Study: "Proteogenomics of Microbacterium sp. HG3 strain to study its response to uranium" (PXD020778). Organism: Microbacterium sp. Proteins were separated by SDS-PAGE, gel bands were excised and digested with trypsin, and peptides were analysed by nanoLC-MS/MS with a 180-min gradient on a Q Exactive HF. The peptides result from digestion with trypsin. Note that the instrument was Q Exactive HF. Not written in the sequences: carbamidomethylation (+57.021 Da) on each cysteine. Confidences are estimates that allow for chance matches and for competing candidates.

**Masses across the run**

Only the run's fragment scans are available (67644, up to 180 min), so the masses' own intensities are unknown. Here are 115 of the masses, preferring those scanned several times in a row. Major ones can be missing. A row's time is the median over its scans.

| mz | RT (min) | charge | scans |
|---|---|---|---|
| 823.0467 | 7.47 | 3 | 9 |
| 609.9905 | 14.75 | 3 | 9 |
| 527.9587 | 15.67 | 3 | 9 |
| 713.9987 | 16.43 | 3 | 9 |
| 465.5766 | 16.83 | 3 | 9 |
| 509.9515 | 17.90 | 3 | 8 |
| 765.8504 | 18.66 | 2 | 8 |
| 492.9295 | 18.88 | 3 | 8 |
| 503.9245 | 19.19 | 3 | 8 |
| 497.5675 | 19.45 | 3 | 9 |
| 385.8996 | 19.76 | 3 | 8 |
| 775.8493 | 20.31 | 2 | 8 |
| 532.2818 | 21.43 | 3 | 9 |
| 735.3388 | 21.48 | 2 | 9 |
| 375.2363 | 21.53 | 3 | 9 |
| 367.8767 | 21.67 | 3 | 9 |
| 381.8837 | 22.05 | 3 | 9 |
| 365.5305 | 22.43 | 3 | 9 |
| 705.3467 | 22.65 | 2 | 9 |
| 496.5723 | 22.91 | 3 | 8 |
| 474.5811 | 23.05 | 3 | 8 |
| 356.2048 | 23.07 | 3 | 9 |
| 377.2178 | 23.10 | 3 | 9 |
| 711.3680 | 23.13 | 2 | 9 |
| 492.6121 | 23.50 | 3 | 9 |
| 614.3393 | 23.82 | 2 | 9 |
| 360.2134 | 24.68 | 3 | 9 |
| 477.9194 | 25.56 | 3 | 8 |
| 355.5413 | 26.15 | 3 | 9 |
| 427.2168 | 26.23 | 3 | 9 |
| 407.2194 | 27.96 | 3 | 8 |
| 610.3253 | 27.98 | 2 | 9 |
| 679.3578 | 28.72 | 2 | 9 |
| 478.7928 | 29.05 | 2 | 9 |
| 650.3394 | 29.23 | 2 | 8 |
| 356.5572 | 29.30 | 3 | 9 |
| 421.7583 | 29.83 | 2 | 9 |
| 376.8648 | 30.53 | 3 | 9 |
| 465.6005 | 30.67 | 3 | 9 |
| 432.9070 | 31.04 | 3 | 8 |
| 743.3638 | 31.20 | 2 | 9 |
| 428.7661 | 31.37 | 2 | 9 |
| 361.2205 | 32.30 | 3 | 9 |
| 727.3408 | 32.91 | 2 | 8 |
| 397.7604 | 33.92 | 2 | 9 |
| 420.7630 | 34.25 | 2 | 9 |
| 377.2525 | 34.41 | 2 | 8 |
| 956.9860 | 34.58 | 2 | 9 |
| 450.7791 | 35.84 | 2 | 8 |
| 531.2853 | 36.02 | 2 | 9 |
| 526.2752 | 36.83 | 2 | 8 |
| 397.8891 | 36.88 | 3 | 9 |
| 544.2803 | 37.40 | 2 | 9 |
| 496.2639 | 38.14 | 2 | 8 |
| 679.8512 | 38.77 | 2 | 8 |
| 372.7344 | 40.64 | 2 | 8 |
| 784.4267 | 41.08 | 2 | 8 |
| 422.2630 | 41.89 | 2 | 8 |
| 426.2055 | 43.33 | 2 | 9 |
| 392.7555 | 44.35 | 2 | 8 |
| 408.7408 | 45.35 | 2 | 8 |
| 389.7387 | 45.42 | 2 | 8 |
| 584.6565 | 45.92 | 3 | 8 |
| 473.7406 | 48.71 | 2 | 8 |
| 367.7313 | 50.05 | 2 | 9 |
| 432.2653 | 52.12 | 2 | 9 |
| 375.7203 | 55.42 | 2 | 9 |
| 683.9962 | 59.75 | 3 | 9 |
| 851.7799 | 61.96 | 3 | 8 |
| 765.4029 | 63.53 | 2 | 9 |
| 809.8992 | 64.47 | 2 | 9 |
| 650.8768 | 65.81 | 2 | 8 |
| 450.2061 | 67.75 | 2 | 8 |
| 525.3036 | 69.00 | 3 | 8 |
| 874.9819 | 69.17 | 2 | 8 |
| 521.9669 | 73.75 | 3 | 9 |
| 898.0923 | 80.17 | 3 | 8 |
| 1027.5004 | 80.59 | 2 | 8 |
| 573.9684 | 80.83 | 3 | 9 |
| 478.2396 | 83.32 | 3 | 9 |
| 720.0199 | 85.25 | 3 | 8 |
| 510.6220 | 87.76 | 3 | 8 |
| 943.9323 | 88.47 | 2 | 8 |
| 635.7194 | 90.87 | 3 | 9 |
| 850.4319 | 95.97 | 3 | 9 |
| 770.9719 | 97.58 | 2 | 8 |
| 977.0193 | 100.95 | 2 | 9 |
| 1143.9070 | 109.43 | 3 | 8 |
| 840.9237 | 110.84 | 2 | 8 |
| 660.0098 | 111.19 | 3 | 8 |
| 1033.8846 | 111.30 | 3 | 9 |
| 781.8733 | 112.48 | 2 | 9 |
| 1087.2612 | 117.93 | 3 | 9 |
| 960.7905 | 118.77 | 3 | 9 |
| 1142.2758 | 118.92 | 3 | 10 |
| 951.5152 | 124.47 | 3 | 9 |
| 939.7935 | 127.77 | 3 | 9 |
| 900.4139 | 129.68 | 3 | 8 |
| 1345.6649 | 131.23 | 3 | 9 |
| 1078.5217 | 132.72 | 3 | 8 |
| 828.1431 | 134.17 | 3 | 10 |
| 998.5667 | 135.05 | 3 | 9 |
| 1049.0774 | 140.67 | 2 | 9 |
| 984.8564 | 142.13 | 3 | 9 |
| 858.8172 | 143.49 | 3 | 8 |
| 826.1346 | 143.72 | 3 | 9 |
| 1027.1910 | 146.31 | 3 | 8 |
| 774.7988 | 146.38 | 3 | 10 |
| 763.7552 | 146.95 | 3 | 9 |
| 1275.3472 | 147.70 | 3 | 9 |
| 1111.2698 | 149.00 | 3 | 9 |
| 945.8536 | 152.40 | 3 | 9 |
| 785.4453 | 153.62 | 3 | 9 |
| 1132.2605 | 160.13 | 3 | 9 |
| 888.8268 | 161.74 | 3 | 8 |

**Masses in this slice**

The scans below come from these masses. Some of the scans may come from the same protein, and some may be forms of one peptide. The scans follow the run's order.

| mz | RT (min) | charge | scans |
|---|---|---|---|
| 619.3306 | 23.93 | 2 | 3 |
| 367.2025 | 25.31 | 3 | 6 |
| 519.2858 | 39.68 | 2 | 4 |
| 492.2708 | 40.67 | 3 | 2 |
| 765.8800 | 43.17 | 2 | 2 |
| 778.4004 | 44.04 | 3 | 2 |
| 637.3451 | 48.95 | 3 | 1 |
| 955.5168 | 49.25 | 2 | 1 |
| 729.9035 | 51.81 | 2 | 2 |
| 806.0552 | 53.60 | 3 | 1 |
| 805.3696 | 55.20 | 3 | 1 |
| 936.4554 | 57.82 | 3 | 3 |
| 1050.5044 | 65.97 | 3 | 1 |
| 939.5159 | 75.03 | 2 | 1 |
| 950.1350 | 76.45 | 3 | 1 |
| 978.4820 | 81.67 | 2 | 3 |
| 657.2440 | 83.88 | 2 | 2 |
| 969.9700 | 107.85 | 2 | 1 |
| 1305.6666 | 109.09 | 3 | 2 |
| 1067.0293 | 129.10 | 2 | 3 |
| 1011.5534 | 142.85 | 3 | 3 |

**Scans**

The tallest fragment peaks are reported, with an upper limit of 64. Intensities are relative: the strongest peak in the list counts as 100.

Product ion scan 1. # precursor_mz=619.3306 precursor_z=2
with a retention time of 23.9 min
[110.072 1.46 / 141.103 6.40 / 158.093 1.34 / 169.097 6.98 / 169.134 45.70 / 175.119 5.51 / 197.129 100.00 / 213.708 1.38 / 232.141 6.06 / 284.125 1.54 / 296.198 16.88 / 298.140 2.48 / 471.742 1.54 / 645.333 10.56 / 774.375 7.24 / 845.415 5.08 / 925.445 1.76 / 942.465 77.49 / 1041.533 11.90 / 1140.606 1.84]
Putative IDs:
  PVVPAEGGAVEGR - 99%
Fragment assignments: 197.13 is b2, 942.47 is y10, 169.13 is a2, 296.20 is b3, 1041.53 is y11, 645.33 is y7, 774.38 is y8, 169.10 is int PA, 141.10 is int PA-CO, 232.14 is y2, 175.12 is y1, 845.42 is y9, 298.14 is int PAE, 1140.61 is y12, 925.45 is y10-NH3, 158.09 is y1-NH3

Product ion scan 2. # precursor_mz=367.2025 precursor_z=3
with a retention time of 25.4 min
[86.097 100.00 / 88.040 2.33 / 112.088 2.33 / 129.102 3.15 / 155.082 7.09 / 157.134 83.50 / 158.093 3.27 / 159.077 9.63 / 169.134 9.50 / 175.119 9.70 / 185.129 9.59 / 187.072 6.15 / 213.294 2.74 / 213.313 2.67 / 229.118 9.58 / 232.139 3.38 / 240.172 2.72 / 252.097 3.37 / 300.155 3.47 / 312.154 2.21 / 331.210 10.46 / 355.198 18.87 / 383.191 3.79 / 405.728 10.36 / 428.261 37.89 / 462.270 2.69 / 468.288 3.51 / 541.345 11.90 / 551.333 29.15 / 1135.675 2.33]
Putative IDs:
  GTRLM(+15.99)HRGR - 98%
Fragment assignments: 86.10 is imm. L/I, 428.26 is b4, 175.12 is y1, 159.08 is b2, 232.14 is y2, 158.09 is b3++, 112.09 is imm. R-NH3

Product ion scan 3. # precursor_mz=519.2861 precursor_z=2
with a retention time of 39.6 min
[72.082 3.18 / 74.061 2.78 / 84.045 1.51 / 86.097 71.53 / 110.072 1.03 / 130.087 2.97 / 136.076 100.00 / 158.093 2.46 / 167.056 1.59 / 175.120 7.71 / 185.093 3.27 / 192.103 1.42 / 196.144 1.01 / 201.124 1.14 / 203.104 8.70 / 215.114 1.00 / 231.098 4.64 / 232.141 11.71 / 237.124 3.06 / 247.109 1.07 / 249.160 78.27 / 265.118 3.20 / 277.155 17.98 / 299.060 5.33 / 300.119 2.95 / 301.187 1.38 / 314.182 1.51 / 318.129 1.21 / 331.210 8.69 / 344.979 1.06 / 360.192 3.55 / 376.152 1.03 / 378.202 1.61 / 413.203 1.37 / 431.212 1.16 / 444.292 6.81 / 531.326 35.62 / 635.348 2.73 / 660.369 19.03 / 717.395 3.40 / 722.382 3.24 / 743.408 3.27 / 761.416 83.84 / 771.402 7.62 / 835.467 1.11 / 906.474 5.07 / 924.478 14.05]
Putative IDs:
  LYTESLVGR - 99%
From: Multifunctional oxoglutarate decarboxylase/oxoglutarate dehydrogenase thiamine pyrophosphate-binding subunit/dihydrolipoyllysine-residue succinyltransferase subunit (NMQ05_11185, A0ACD4B2P6, Microbacterium maritypicum)
Fragment assignments: 136.08 is imm. Y, 761.42 is y7, 249.16 is a2, 86.10 is imm. L/I, 531.33 is y5, 660.37 is y6, 277.16 is b2, 924.48 is y8, 232.14 is y2, 203.10 is int TE-CO, 331.21 is y3, 175.12 is y1, 444.29 is y4, 906.47 is y8-H2O, 231.10 is int TE, 360.19 is b3-H2O, 743.41 is y7-H2O, 265.12 is int YT, 72.08 is imm. V, 237.12 is int YT-CO, 300.12 is int TES-H2O, 74.06 is imm. T, 158.09 is y1-NH3, 378.20 is b3, 84.05 is imm. E-H2O, 314.18 is y3-NH3, 318.13 is int TES, 431.21 is int TESL, 201.12 is int SL, 247.11 is int YT-H2O, 215.11 is y2-NH3

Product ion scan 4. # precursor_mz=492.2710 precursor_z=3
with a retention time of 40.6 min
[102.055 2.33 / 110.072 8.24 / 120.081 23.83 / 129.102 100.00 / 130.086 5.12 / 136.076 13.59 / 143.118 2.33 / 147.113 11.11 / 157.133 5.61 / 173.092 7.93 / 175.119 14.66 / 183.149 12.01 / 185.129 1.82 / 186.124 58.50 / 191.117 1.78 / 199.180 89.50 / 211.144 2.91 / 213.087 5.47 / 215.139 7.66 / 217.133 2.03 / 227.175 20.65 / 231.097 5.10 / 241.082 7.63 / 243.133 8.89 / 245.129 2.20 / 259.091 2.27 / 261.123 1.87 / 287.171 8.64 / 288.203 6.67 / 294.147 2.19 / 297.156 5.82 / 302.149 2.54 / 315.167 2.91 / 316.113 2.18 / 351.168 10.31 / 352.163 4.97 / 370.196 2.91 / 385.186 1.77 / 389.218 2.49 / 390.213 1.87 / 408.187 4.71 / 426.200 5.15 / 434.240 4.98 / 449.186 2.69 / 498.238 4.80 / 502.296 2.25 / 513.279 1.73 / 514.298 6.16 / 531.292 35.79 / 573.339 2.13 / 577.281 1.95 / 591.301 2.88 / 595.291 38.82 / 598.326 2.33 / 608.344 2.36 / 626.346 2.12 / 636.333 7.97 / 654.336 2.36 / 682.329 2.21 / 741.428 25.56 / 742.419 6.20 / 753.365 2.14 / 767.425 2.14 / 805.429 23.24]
Putative IDs:
  LLEEGKPIPFGM(+15.99)K - 99%
Fragment assignments: 129.10 is y1-H2O, 199.18 is a2, 595.29 is y5, 531.29 is y5-CH4SO, 741.43 is y7-CH4SO, 120.08 is imm. F, 805.43 is y7, 227.18 is b2, 147.11 is y1, 351.17 is y3, 287.17 is y3-CH4SO, 297.16 is int EGK-H2O, 130.09 is y1-NH3, 434.24 is y4-CH4SO, 498.24 is y4, 315.17 is int EGK, 449.19 is int PFGM(+15.99), 302.15 is int PFG, 102.06 is imm. E, 294.15 is y2, 316.11 is int EEG, 767.43 is b7
Probable co-eluting peptide: RPGDQAGAFAIVDR, 3+, precursor 491.59. Ions: 175.12 is y1, 502.30 is y4, 573.34 is y5, 682.33 is b7, 753.37 is b8

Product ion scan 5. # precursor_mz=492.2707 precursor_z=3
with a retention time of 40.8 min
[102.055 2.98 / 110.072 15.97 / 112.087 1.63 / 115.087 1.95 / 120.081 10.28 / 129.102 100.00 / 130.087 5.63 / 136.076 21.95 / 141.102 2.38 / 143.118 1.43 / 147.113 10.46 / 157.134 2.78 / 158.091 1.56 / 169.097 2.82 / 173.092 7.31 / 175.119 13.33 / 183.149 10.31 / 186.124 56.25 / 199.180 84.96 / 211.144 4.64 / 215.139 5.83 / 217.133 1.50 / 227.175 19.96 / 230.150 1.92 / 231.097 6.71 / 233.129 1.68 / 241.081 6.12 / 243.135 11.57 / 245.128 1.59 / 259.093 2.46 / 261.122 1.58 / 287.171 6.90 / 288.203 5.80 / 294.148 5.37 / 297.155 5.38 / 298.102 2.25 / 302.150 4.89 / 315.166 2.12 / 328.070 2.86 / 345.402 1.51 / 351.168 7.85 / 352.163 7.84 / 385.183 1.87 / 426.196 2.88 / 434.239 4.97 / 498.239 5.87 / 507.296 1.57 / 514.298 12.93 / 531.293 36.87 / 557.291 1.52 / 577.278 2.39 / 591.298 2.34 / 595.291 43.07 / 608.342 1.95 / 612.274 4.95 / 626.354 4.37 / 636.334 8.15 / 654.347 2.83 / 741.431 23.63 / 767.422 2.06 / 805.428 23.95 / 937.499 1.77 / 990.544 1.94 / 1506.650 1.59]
Same precursor as scan 4 and at about the same time. Shared peaks include that scan's b2, y1, y2, y3, y4, y5 and y7.
Putative IDs:
  LLEEGKPIPFGM(+15.99)K - 99%
Fragment assignments: 129.10 is y1-H2O, 199.18 is a2, 595.29 is y5, 531.29 is y5-CH4SO, 805.43 is y7, 741.43 is y7-CH4SO, 227.18 is b2, 147.11 is y1, 120.08 is imm. F, 351.17 is y3, 287.17 is y3-CH4SO, 498.24 is y4, 130.09 is y1-NH3, 297.16 is int EGK-H2O, 294.15 is y2, 434.24 is y4-CH4SO, 302.15 is int PFG, 102.06 is imm. E, 315.17 is int EGK, 990.54 is y9, 230.15 is y2-CH4SO

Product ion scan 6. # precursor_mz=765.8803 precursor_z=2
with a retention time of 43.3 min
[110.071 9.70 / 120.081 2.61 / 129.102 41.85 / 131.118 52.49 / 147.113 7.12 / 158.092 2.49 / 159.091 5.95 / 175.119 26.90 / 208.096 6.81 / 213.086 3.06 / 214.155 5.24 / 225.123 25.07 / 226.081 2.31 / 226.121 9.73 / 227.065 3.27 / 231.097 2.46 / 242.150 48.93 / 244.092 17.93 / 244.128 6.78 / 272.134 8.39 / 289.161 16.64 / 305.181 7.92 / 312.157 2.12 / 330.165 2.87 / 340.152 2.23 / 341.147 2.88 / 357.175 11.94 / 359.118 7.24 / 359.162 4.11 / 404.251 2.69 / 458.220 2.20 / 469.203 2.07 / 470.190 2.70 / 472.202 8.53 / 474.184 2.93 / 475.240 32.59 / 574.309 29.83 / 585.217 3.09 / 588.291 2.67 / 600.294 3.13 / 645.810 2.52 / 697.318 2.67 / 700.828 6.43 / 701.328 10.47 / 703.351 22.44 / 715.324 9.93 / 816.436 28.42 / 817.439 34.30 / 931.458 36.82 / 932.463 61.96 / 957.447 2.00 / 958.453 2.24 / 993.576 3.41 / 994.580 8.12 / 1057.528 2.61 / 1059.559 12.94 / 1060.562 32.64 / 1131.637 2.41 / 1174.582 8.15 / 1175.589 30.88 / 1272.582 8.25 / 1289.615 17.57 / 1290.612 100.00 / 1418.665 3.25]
Putative IDs:
  IQDDKDLEVWNR - 99%
From: Class 1b ribonucleoside-diphosphate reductase subunit beta (nrdF, A0ACD4B3N1, Microbacterium maritypicum)
Fragment assignments: 242.15 is b2, 931.46 is y7, 475.24 is y3, 574.31 is y4, 816.44 is y6, 175.12 is y1, 225.12 is b2-NH3, 703.35 is y5, 244.09 is int QD, 1289.62 is y10, 289.16 is y2, 1059.56 is y8, 357.18 is b3, 701.33 is y11-NH3++ 13C, 715.32 is b6, 472.20 is b4, 272.13 is y2-NH3, 1272.58 is y10-NH3, 1174.58 is y9, 359.12 is int QDD, 244.13 is int DK, 700.83 is y11-NH3++, 159.09 is imm. W, 214.16 is a2, 600.29 is b5, 474.18 is int DDKD, 697.32 is b6-H2O, 158.09 is y1-NH3, 958.45 is b8 13C, 340.15 is b3-NH3, 957.45 is b8

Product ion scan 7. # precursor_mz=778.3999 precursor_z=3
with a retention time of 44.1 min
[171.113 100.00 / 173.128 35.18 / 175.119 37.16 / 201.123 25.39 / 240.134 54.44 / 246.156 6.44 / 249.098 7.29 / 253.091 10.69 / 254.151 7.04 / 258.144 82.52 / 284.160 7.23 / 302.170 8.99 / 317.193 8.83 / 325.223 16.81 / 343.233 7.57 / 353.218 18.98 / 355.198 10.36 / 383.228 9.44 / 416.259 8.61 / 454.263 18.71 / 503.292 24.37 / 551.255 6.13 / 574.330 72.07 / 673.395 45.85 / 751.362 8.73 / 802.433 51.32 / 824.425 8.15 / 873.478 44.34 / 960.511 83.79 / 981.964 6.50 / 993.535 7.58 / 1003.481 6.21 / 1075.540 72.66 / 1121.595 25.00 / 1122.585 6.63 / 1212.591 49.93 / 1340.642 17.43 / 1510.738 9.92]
Putative IDs:
  VASLTVDHGLQHDSAEVASVAAR - 99%
Fragment assignments: 171.11 is b2, 960.51 is y10, 258.14 is b3, 1075.54 is y11, 574.33 is y6, 240.13 is b3-H2O, 802.43 is y8, 1212.59 is y12, 673.40 is y7, 873.48 is y9, 175.12 is y1, 173.13 is int SL-CO, 201.12 is int SL, 1121.60 is b11, 503.29 is y5, 353.22 is b4-H2O, 454.26 is b5-H2O, 1340.64 is y13, 253.09 is int DH, 302.17 is int SLT, 317.19 is y3, 416.26 is y4, 993.54 is b10, 284.16 is int SLT-H2O, 246.16 is y2

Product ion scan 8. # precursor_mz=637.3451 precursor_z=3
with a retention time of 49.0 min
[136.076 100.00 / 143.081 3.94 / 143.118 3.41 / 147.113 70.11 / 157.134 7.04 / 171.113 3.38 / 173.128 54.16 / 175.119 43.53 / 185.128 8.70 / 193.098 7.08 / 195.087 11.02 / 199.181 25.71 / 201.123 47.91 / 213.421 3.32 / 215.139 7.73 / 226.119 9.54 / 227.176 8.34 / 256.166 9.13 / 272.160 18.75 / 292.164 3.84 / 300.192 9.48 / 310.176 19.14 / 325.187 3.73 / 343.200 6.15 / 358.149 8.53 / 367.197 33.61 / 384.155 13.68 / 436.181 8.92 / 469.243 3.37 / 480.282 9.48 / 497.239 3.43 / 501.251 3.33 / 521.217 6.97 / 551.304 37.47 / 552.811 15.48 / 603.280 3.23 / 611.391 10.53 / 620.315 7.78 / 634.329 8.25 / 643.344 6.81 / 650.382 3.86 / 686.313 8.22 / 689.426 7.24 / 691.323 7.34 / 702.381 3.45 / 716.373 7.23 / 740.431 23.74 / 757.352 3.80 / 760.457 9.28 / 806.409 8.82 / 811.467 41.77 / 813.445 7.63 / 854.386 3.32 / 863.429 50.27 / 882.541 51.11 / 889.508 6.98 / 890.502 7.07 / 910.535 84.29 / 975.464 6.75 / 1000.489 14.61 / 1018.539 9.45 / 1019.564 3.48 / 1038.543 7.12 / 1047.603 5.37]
Putative IDs:
  LIIRDEAVHGYYIGYK - 99%
From: Class 1b ribonucleoside-diphosphate reductase subunit beta (nrdF, A0ACD4B3N1, Microbacterium maritypicum)
Fragment assignments: 136.08 is imm. Y, 910.54 is b8, 147.11 is y1, 882.54 is a8, 863.43 is y7, 811.47 is b7, 367.20 is y3, 199.18 is a2, 740.43 is b6, 310.18 is y2, 552.81 is b10++, 1000.49 is y8, 384.16 is int GYY, 195.09 is int HG, 611.39 is b5, 480.28 is y4, 806.41 is y6, 358.15 is int HGY, 227.18 is b2, 521.22 is int HGYY, 643.34 is y5, 1047.60 is b9, 292.16 is y2-H2O, 497.24 is int GYYI, 143.12 is int AV-CO, 171.11 is int AV

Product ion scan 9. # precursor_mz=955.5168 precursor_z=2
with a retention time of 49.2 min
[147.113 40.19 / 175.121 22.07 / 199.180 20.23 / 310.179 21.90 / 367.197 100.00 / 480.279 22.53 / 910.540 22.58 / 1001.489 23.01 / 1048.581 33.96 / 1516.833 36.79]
The same neutral mass as scan 8, in a different charge state and at about the same time. The peaks in common include scan 8's b8, y1, y2, y3 and y4.
Putative IDs:
  LIIRDEAVHGYYIGYK - 90%
From: Class 1b ribonucleoside-diphosphate reductase subunit beta (nrdF, A0ACD4B3N1, Microbacterium maritypicum)
Fragment assignments: 367.20 is y3, 147.11 is y1, 910.54 is b8, 480.28 is y4, 310.18 is y2, 199.18 is a2

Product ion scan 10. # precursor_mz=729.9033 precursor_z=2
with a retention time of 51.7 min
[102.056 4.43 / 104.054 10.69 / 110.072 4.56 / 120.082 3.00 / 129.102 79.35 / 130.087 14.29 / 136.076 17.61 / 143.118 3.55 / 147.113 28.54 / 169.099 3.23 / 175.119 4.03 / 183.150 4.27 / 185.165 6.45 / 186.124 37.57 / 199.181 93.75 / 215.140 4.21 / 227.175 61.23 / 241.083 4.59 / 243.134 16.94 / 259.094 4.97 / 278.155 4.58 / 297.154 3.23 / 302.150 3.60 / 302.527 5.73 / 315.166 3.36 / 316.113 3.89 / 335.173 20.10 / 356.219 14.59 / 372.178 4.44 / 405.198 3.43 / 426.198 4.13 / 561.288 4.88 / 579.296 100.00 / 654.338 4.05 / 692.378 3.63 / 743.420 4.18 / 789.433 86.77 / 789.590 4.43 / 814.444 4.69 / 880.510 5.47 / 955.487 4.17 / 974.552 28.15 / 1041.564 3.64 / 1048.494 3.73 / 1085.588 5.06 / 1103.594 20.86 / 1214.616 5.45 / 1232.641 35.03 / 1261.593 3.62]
Relative to scan 5, this peptide measures about 16.00 Da lighter. Shared peaks include scan 5's b2 and y1. Moved by the same mass: scan 5's y2 to 278.16, y3 to 335.17, y5 to 579.30, y7 to 789.43, y9 to 974.55.
Putative IDs:
  LLEEGKPIPFGMK - 99%
Fragment assignments: 579.30 is y5, 199.18 is a2, 789.43 is y7, 129.10 is y1-H2O, 227.18 is b2, 186.12 is int GK, 1232.64 is y11, 147.11 is y1, 974.55 is y9, 1103.59 is y10, 335.17 is y3, 243.13 is int LE, 356.22 is b3, 130.09 is y1-NH3, 104.05 is imm. M, 880.51 is b8, 1214.62 is y11-H2O, 1085.59 is y10-H2O, 259.09 is int EE, 241.08 is int EE-H2O, 278.16 is y2, 372.18 is int LEE, 102.06 is imm. E, 215.14 is int LE-CO, 316.11 is int EEG, 692.38 is y6, 302.15 is int PFG, 315.17 is int EGK, 297.15 is int EGK-H2O, 120.08 is imm. F

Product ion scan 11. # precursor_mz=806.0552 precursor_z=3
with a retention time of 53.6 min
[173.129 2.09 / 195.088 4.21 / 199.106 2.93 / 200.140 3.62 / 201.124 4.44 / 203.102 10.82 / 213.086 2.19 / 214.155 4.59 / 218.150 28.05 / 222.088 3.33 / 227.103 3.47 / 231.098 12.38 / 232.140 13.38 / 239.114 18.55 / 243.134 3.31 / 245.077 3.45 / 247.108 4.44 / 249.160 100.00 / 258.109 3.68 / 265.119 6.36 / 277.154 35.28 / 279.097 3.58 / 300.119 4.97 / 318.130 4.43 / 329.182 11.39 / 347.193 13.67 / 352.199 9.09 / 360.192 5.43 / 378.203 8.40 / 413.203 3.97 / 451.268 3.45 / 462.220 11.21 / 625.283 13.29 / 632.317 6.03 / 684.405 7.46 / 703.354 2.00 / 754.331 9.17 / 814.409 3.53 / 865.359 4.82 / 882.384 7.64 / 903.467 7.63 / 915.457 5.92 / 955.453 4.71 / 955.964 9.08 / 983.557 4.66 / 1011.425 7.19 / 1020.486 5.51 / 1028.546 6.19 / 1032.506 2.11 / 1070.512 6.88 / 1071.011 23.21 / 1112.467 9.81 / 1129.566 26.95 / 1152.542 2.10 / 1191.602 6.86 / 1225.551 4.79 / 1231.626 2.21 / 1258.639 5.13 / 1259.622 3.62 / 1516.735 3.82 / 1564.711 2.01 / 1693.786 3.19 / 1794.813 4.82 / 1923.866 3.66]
Putative IDs:
  LYTESLVGRGDITEQEYDEAK - 99%
From: Multifunctional oxoglutarate decarboxylase/oxoglutarate dehydrogenase thiamine pyrophosphate-binding subunit/dihydrolipoyllysine-residue succinyltransferase subunit (NMQ05_11185, A0ACD4B2P6, Microbacterium maritypicum)
Fragment assignments: 249.16 is a2, 277.15 is b2, 218.15 is y2, 347.19 is y3, 625.28 is y5, 231.10 is int TE, 329.18 is y3-H2O, 462.22 is y4, 203.10 is int TE-CO, 1112.47 is y9, 754.33 is y6, 378.20 is b3, 882.38 is y7, 1011.43 is y8, 1070.51 is y19++, 1191.60 is b11, 265.12 is int YT, 360.19 is b3-H2O, 300.12 is int TES-H2O, 865.36 is y7-NH3, 1225.55 is y10, 955.45 is y17++, 201.12 is y2-NH3, 247.11 is int YT-H2O, 318.13 is int TES, 258.11 is int EQ, 200.14 is y2-H2O, 279.10 is int YD, 245.08 is int DE, 213.09 is int TE-H2O
Probable co-eluting peptide: THLVHDKLELTPEGTIWVDGR, 3+, precursor 806.09. Ions: 232.14 is y2, 239.11 is b2, 352.20 is b3, 451.27 is b4, 632.32 is y5, 703.35 is b6, 903.47 is y8, 1032.51 is y9, 1129.57 is y10

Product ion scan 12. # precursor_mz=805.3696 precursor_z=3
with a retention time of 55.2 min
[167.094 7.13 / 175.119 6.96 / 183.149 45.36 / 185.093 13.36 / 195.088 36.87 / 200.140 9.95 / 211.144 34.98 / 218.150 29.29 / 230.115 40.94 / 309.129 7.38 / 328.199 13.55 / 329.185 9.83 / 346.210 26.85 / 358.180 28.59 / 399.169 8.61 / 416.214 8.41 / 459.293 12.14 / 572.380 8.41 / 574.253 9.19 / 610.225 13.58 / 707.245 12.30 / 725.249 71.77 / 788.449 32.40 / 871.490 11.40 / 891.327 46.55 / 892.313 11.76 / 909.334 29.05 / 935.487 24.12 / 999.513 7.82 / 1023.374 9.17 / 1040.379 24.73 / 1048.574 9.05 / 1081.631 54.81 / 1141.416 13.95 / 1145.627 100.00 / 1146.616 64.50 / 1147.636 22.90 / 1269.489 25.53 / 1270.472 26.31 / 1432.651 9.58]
Putative IDs:
  GHNEGDDPSMTQPLM(+15.99)TDLIQAK - 99%
From: Multifunctional oxoglutarate decarboxylase/oxoglutarate dehydrogenase thiamine pyrophosphate-binding subunit/dihydrolipoyllysine-residue succinyltransferase subunit (NMQ05_11185, A0ACD4B2P6, Microbacterium maritypicum)
Fragment assignments: 1145.63 is y10, 725.25 is b7, 1081.63 is y10-CH4SO, 891.33 is b9-H2O, 183.15 is int PL-CO, 230.12 is int TQ, 195.09 is b2, 211.14 is int PL, 788.45 is y7, 218.15 is y2, 909.33 is b9, 358.18 is int PLM(+15.99), 346.21 is y3, 1269.49 is b12, 1040.38 is b10, 935.49 is y8, 1141.42 is b11, 610.23 is b6, 328.20 is y3-H2O, 185.09 is int PS, 707.25 is b7-H2O, 459.29 is y4, 892.31 is b9-NH3, 871.49 is y8-CH4SO, 200.14 is y2-H2O, 329.19 is y3-NH3, 574.25 is int PLM(+15.99)TD, 1048.57 is y9, 572.38 is y5, 309.13 is b3, 167.09 is a2

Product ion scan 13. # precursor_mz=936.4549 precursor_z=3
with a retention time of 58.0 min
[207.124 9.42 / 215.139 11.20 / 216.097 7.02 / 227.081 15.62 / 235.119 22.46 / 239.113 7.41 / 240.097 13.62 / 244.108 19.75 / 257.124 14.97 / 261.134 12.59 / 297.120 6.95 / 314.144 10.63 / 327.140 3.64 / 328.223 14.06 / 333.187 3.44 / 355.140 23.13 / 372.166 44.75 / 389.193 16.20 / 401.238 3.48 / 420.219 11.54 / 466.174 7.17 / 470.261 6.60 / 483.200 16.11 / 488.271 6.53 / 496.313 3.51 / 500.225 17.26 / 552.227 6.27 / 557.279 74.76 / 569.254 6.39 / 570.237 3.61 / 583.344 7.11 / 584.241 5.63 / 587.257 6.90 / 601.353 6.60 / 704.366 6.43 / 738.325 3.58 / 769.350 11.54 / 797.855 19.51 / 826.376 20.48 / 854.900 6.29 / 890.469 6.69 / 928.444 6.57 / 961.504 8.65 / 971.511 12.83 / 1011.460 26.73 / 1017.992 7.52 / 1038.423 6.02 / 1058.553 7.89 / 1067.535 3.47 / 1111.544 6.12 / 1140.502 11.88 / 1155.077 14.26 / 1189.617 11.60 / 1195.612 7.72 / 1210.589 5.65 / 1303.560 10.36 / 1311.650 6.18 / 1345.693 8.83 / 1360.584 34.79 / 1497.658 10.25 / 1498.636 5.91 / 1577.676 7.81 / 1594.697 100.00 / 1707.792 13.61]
Putative IDs:
  WGQQSSVTLLLPHGYEGQGPDHSSAR - 99%
From: Multifunctional oxoglutarate decarboxylase/oxoglutarate dehydrogenase thiamine pyrophosphate-binding subunit/dihydrolipoyllysine-residue succinyltransferase subunit (NMQ05_11185, A0ACD4B2P6, Microbacterium maritypicum)
Fragment assignments: 1594.70 is y15, 557.28 is y5, 372.17 is b3, 1360.58 is y13, 1011.46 is y10, 355.14 is b3-NH3, 235.12 is int PH, 826.38 is y8, 244.11 is b2, 797.86 is y15++, 500.23 is b4, 483.20 is b4-NH3, 257.12 is int QQ, 328.22 is int TLL, 1707.79 is y16, 1140.50 is y11, 769.35 is y7, 420.22 is y4, 215.14 is int TL, 314.14 is int GQQ, 1303.56 is y12, 1497.66 is y14, 207.12 is int PH-CO, 1577.68 is y15-NH3, 1017.99 is y19++, 216.10 is int QS, 587.26 is b5, 584.24 is int PHGYE, 570.24 is b5-NH3, 401.24 is int SVTL, 1067.54 is y20++, 333.19 is y3
Probable co-eluting peptide: LASQQGVDLASVTGTGVGGR, 2+, precursor 936.99. Ions: 704.37 is y8, 890.47 is y10, 961.50 is y11, 1189.62 is y13

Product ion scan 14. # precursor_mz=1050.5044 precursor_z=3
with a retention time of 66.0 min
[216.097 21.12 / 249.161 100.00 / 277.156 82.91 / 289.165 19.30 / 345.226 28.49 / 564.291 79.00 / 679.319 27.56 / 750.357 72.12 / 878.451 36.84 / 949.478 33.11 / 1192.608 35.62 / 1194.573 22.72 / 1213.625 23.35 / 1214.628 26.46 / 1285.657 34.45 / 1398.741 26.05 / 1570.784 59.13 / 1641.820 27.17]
Putative IDs:
  LYTESLVGRGDITEQEYDEAKADFQNR as its M+2 isotope - 90%
From: Multifunctional oxoglutarate decarboxylase/oxoglutarate dehydrogenase thiamine pyrophosphate-binding subunit/dihydrolipoyllysine-residue succinyltransferase subunit (NMQ05_11185, A0ACD4B2P6, Microbacterium maritypicum)
Fragment assignments: 249.16 is a2, 277.16 is b2, 564.29 is y4, 750.36 is y6, 878.45 is y7, 679.32 is y5, 289.17 is y2

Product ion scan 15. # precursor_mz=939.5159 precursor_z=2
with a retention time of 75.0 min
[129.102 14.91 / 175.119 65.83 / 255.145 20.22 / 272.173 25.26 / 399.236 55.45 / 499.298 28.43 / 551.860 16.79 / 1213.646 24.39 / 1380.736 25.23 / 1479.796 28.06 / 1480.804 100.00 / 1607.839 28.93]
Putative IDs:
  IERPAVGEWLVEAGVPR - 90%
From: 3-phosphoshikimate 1-carboxyvinyltransferase (aroA, A0AAD3X473, Microbacterium maritypicum)
Fragment assignments: 175.12 is y1, 399.24 is b3, 499.30 is y5, 1479.80 is y14, 272.17 is y2, 255.15 is y2-NH3

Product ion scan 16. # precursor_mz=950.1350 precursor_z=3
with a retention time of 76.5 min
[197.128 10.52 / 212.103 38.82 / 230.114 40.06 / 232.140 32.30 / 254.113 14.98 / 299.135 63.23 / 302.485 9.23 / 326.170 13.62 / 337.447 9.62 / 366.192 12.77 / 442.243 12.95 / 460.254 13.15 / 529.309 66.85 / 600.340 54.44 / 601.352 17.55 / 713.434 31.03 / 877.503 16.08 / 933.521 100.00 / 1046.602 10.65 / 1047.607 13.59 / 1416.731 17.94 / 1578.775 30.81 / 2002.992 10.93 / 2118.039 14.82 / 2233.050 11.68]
Putative IDs:
  GATSPVEAFTQGRFEPVIDDDRGLDR - 30%
  GATSPVEAFTQGRFEPVLDDDRGLDR - 30%
These differ only by I and L, which have the same mass.
From: Multifunctional oxoglutarate decarboxylase/oxoglutarate dehydrogenase thiamine pyrophosphate-binding subunit/dihydrolipoyllysine-residue succinyltransferase subunit (NMQ05_11185, A0ACD4B2P6, Microbacterium maritypicum), if the peptide is right
Fragment assignments (top candidate): 299.14 is b4-H2O, 230.11 is b3, 212.10 is b3-H2O, 1578.78 is b15, 2118.04 is b20, 326.17 is int PVE, 460.25 is y4, 442.24 is y4-H2O, 366.19 is y6++, 2233.05 is b21, 2002.99 is b19

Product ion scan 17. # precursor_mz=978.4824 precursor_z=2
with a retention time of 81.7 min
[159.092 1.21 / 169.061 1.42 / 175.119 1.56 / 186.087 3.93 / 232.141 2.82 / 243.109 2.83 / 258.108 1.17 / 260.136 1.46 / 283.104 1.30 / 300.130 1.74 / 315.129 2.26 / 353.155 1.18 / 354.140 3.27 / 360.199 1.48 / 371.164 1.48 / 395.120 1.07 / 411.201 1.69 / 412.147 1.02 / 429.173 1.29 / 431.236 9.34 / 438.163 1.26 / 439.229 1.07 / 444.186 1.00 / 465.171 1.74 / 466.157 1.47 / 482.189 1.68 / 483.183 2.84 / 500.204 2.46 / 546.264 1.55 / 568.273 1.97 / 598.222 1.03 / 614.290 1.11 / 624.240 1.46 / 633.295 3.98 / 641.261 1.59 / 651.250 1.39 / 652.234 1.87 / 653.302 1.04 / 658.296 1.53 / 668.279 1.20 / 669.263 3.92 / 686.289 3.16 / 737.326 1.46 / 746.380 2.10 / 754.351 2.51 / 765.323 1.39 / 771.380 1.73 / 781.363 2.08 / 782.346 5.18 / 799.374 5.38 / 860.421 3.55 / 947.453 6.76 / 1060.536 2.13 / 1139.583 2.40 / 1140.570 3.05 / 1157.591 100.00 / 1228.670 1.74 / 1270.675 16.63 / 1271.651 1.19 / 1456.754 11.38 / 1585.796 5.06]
Putative IDs:
  ANGQEWLPLSNLSDAQGR - 99%
From: Multifunctional oxoglutarate decarboxylase/oxoglutarate dehydrogenase thiamine pyrophosphate-binding subunit/dihydrolipoyllysine-residue succinyltransferase subunit (NMQ05_11185, A0ACD4B2P6, Microbacterium maritypicum)
Fragment assignments: 1157.59 is y11, 1270.68 is y12, 1456.75 is y13, 431.24 is y4, 947.45 is y9, 799.37 is b7, 782.35 is b7-NH3, 1585.80 is y14, 633.30 is y6, 186.09 is b2, 669.26 is b6-NH3, 860.42 is y8, 354.14 is b4-NH3, 686.29 is b6, 1140.57 is y11-NH3, 483.18 is b5-NH3, 243.11 is b3, 232.14 is y2, 1139.58 is y11-H2O, 315.13 is int GQE, 1060.54 is y10, 746.38 is y7, 781.36 is b7-H2O, 300.13 is int NGQ, 771.38 is a7, 175.12 is y1, 546.26 is y5, 658.30 is a6, 371.16 is b4, 360.20 is y3, 169.06 is b2-NH3, 429.17 is int NGQE, 159.09 is imm. W, 668.28 is b6-H2O, 353.16 is b4-H2O, 258.11 is int QE, 444.19 is int QEW

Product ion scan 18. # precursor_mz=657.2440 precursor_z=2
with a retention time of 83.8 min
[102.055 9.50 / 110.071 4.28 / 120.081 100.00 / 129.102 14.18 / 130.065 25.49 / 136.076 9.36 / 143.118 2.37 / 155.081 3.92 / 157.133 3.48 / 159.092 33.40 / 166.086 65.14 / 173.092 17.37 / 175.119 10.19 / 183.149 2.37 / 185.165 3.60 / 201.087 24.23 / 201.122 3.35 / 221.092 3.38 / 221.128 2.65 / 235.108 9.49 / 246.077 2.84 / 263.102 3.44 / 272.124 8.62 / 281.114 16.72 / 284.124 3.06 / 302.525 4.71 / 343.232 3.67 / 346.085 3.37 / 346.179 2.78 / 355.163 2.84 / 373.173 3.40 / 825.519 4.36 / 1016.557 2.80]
Putative IDs:
  AEATEDDDWDF - 99%
From: Class 1b ribonucleoside-diphosphate reductase subunit beta (nrdF, A0ACD4B3N1, Microbacterium maritypicum)
Fragment assignments: 120.08 is imm. F, 166.09 is y1, 159.09 is imm. W, 201.09 is b2, 173.09 is a2, 281.11 is y2, 102.06 is imm. E, 272.12 is b3, 263.10 is y2-H2O, 373.17 is b4, 355.16 is b4-H2O

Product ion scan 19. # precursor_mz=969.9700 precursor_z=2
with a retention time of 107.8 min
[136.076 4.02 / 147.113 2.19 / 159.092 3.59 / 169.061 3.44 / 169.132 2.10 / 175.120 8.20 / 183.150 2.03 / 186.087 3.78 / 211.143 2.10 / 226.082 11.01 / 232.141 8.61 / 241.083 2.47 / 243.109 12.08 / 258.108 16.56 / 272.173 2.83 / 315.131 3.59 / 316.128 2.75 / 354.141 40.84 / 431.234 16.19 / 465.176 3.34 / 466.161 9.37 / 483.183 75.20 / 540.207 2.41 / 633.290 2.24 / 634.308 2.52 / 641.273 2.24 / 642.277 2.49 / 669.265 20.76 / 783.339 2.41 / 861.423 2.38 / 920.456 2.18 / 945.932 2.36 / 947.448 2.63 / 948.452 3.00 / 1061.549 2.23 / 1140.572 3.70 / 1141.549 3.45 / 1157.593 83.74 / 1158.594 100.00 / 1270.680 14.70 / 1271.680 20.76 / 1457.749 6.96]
Putative IDs:
  ANGQ(-17.03)EWLPLSNLSDAQGR - 45%
  AN(-17.03)GQEWLPLSNLSDAQGR - 30%
These differ only in where the modification sits.
From: Multifunctional oxoglutarate decarboxylase/oxoglutarate dehydrogenase thiamine pyrophosphate-binding subunit/dihydrolipoyllysine-residue succinyltransferase subunit (NMQ05_11185, A0ACD4B2P6, Microbacterium maritypicum), if the peptide is right
Fragment assignments (top candidate): 1158.59 is y11 13C, 1157.59 is y11, 483.18 is b5, 354.14 is b4, 669.27 is b6, 1271.68 is y12 13C, 431.23 is y4, 1270.68 is y12, 243.11 is b3, 226.08 is b3-NH3, 466.16 is b5-NH3, 232.14 is y2, 175.12 is y1, 186.09 is b2, 1140.57 is y11-NH3, 315.13 is int DAQ, 159.09 is imm. W, 169.06 is b2-NH3, 465.18 is b5-H2O, 948.45 is y9 13C, 316.13 is int EW, 947.45 is y9, 241.08 is int Q(-17.03)E, 633.29 is y6, 211.14 is int LP, 183.15 is int LP-CO

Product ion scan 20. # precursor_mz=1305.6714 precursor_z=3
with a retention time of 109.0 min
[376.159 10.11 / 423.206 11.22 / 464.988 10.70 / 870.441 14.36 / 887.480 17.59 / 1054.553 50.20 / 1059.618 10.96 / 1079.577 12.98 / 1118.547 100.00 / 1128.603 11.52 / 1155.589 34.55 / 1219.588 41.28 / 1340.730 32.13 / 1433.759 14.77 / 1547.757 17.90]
Putative IDs:
  LVNNFWLPEKVPLSNDVQSWNTLTPDEQLLTM(+15.99)R as its M+1 isotope - 55%
From: Class 1b ribonucleoside-diphosphate reductase subunit beta (nrdF, A0ACD4B3N1, Microbacterium maritypicum), if the peptide is right
Fragment assignments: 1118.55 is y9, 1054.55 is y9-CH4SO, 1219.59 is y10, 1155.59 is y10-CH4SO, 1340.73 is b11, 1547.76 is y13, 887.48 is b7, 1433.76 is y12, 870.44 is b7-NH3, 423.21 is y3, 376.16 is int NNF

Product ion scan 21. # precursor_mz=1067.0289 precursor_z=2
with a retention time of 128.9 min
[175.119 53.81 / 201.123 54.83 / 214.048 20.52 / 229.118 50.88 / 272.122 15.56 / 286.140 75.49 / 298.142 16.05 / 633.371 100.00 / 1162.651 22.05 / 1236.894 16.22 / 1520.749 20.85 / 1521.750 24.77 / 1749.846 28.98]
Putative IDs:
  DLGVDIDDEGTWALPFTIR - 90%
From: 3-phosphoshikimate 1-carboxyvinyltransferase (aroA, A0AAD3X473, Microbacterium maritypicum)
Fragment assignments: 633.37 is y5, 286.14 is b3, 201.12 is a2, 175.12 is y1, 229.12 is b2, 1521.75 is y13 13C, 1520.75 is y13, 272.12 is int GVD

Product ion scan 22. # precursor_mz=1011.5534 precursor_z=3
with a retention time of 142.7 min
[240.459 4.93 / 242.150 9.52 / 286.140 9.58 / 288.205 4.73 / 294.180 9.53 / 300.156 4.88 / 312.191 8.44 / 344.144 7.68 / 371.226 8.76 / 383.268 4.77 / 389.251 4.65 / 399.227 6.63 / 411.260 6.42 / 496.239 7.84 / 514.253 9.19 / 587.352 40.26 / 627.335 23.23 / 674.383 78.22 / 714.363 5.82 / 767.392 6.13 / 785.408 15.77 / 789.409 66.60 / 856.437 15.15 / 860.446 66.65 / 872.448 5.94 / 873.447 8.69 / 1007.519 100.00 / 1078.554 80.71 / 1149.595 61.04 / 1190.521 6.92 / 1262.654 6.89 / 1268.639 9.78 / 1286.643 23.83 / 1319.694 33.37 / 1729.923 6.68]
Putative IDs:
  GLELDLSAASELTPTLVGLAAFADSPTTIR as its M+3 isotope - 90%
Fragment assignments: 1007.52 is y9, 1078.55 is y10, 674.38 is y6, 860.45 is y8, 789.41 is y7, 1149.60 is y11, 587.35 is y5, 1319.69 is y13, 286.14 is int SPT, 294.18 is y5++, 242.15 is int GLA, 371.23 is int TLVG, 312.19 is int LTP, 1262.65 is y12, 1729.92 is y17, 411.26 is int PTLV, 300.16 is b3, 383.27 is int LVGL, 288.21 is y2, 389.25 is y3

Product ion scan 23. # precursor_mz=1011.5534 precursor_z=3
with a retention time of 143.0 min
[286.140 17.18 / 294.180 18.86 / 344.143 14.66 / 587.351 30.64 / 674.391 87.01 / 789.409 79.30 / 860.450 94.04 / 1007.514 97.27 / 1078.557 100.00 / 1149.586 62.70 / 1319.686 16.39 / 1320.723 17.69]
Putative IDs:
  GLELDLSAASELTPTLVGLAAFADSPTTIR as its M+3 isotope - 90%
Fragment assignments: 1078.56 is y10, 1007.51 is y9, 860.45 is y8, 674.39 is y6, 789.41 is y7, 1149.59 is y11, 587.35 is y5, 294.18 is y5++, 286.14 is int SPT, 1319.69 is y13

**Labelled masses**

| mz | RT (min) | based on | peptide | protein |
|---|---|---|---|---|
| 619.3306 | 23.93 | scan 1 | PVVPAEGGAVEGR | - |
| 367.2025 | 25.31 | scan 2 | GTRLM(+15.99)HRGR | - |
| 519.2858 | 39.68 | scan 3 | LYTESLVGR | Multifunctional oxoglutarate decarboxylase/oxoglutarate dehydrogenase thiamine pyrophosphate-binding subunit/dihydrolipoyllysine-residue succinyltransferase subunit (A0ACD4B2P6) |
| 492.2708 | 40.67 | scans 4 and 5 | LLEEGKPIPFGM(+15.99)K | - |
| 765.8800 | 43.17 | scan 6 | IQDDKDLEVWNR | nrdF |
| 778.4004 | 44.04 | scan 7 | VASLTVDHGLQHDSAEVASVAAR | - |
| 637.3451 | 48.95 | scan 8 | LIIRDEAVHGYYIGYK | nrdF |
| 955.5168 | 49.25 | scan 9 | LIIRDEAVHGYYIGYK | nrdF |
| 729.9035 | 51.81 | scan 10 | LLEEGKPIPFGMK | - |
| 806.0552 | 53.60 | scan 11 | LYTESLVGRGDITEQEYDEAK | Multifunctional oxoglutarate decarboxylase/oxoglutarate dehydrogenase thiamine pyrophosphate-binding subunit/dihydrolipoyllysine-residue succinyltransferase subunit (A0ACD4B2P6) |
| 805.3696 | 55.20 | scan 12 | GHNEGDDPSMTQPLM(+15.99)TDLIQAK | Multifunctional oxoglutarate decarboxylase/oxoglutarate dehydrogenase thiamine pyrophosphate-binding subunit/dihydrolipoyllysine-residue succinyltransferase subunit (A0ACD4B2P6) |
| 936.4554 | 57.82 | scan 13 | WGQQSSVTLLLPHGYEGQGPDHSSAR | Multifunctional oxoglutarate decarboxylase/oxoglutarate dehydrogenase thiamine pyrophosphate-binding subunit/dihydrolipoyllysine-residue succinyltransferase subunit (A0ACD4B2P6) |
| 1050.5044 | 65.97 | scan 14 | LYTESLVGRGDITEQEYDEAKADFQNR as its M+2 isotope | Multifunctional oxoglutarate decarboxylase/oxoglutarate dehydrogenase thiamine pyrophosphate-binding subunit/dihydrolipoyllysine-residue succinyltransferase subunit (A0ACD4B2P6) |
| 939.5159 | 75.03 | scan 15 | IERPAVGEWLVEAGVPR | aroA |
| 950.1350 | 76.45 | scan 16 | GATSPVEAFTQGRFEPVIDDDRGLDR (only a guess) | Multifunctional oxoglutarate decarboxylase/oxoglutarate dehydrogenase thiamine pyrophosphate-binding subunit/dihydrolipoyllysine-residue succinyltransferase subunit (A0ACD4B2P6), if the peptide is right |
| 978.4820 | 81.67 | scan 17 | ANGQEWLPLSNLSDAQGR | Multifunctional oxoglutarate decarboxylase/oxoglutarate dehydrogenase thiamine pyrophosphate-binding subunit/dihydrolipoyllysine-residue succinyltransferase subunit (A0ACD4B2P6) |
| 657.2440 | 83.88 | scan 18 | AEATEDDDWDF | nrdF |
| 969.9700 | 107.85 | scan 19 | ANGQ(-17.03)EWLPLSNLSDAQGR (only a guess) | Multifunctional oxoglutarate decarboxylase/oxoglutarate dehydrogenase thiamine pyrophosphate-binding subunit/dihydrolipoyllysine-residue succinyltransferase subunit (A0ACD4B2P6), if the peptide is right |
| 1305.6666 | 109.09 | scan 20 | LVNNFWLPEKVPLSNDVQSWNTLTPDEQLLTM(+15.99)R as its M+1 isotope (uncertain) | nrdF, if the peptide is right |
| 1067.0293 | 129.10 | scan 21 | DLGVDIDDEGTWALPFTIR | aroA |
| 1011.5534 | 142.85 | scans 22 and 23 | GLELDLSAASELTPTLVGLAAFADSPTTIR as its M+3 isotope | - |

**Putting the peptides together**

- Scans 3, 11, 12, 13, 14 and 17: 6 peptides of Multifunctional oxoglutarate decarboxylase/oxoglutarate dehydrogenase thiamine pyrophosphate-binding subunit/dihydrolipoyllysine-residue succinyltransferase subunit (NMQ05_11185, A0ACD4B2P6, Microbacterium maritypicum). These scans cover residues 757-778, 784-810, 931-948 and 1005-1030 of its 1228 residues. Scans 16 and 19 may belong here too.
- Scans 6, 8, 9 and 18: 3 peptides of Class 1b ribonucleoside-diphosphate reductase subunit beta (nrdF, A0ACD4B3N1, Microbacterium maritypicum). These scans cover residues 20-31, 193-208 and 315-325 of its 325 residues. Scan 20 may belong here too.
- Scans 15 and 21: 2 peptides of 3-phosphoshikimate 1-carboxyvinyltransferase (aroA, A0AAD3X473, Microbacterium maritypicum). These scans cover residues 147-165 and 229-245 of its 438 residues.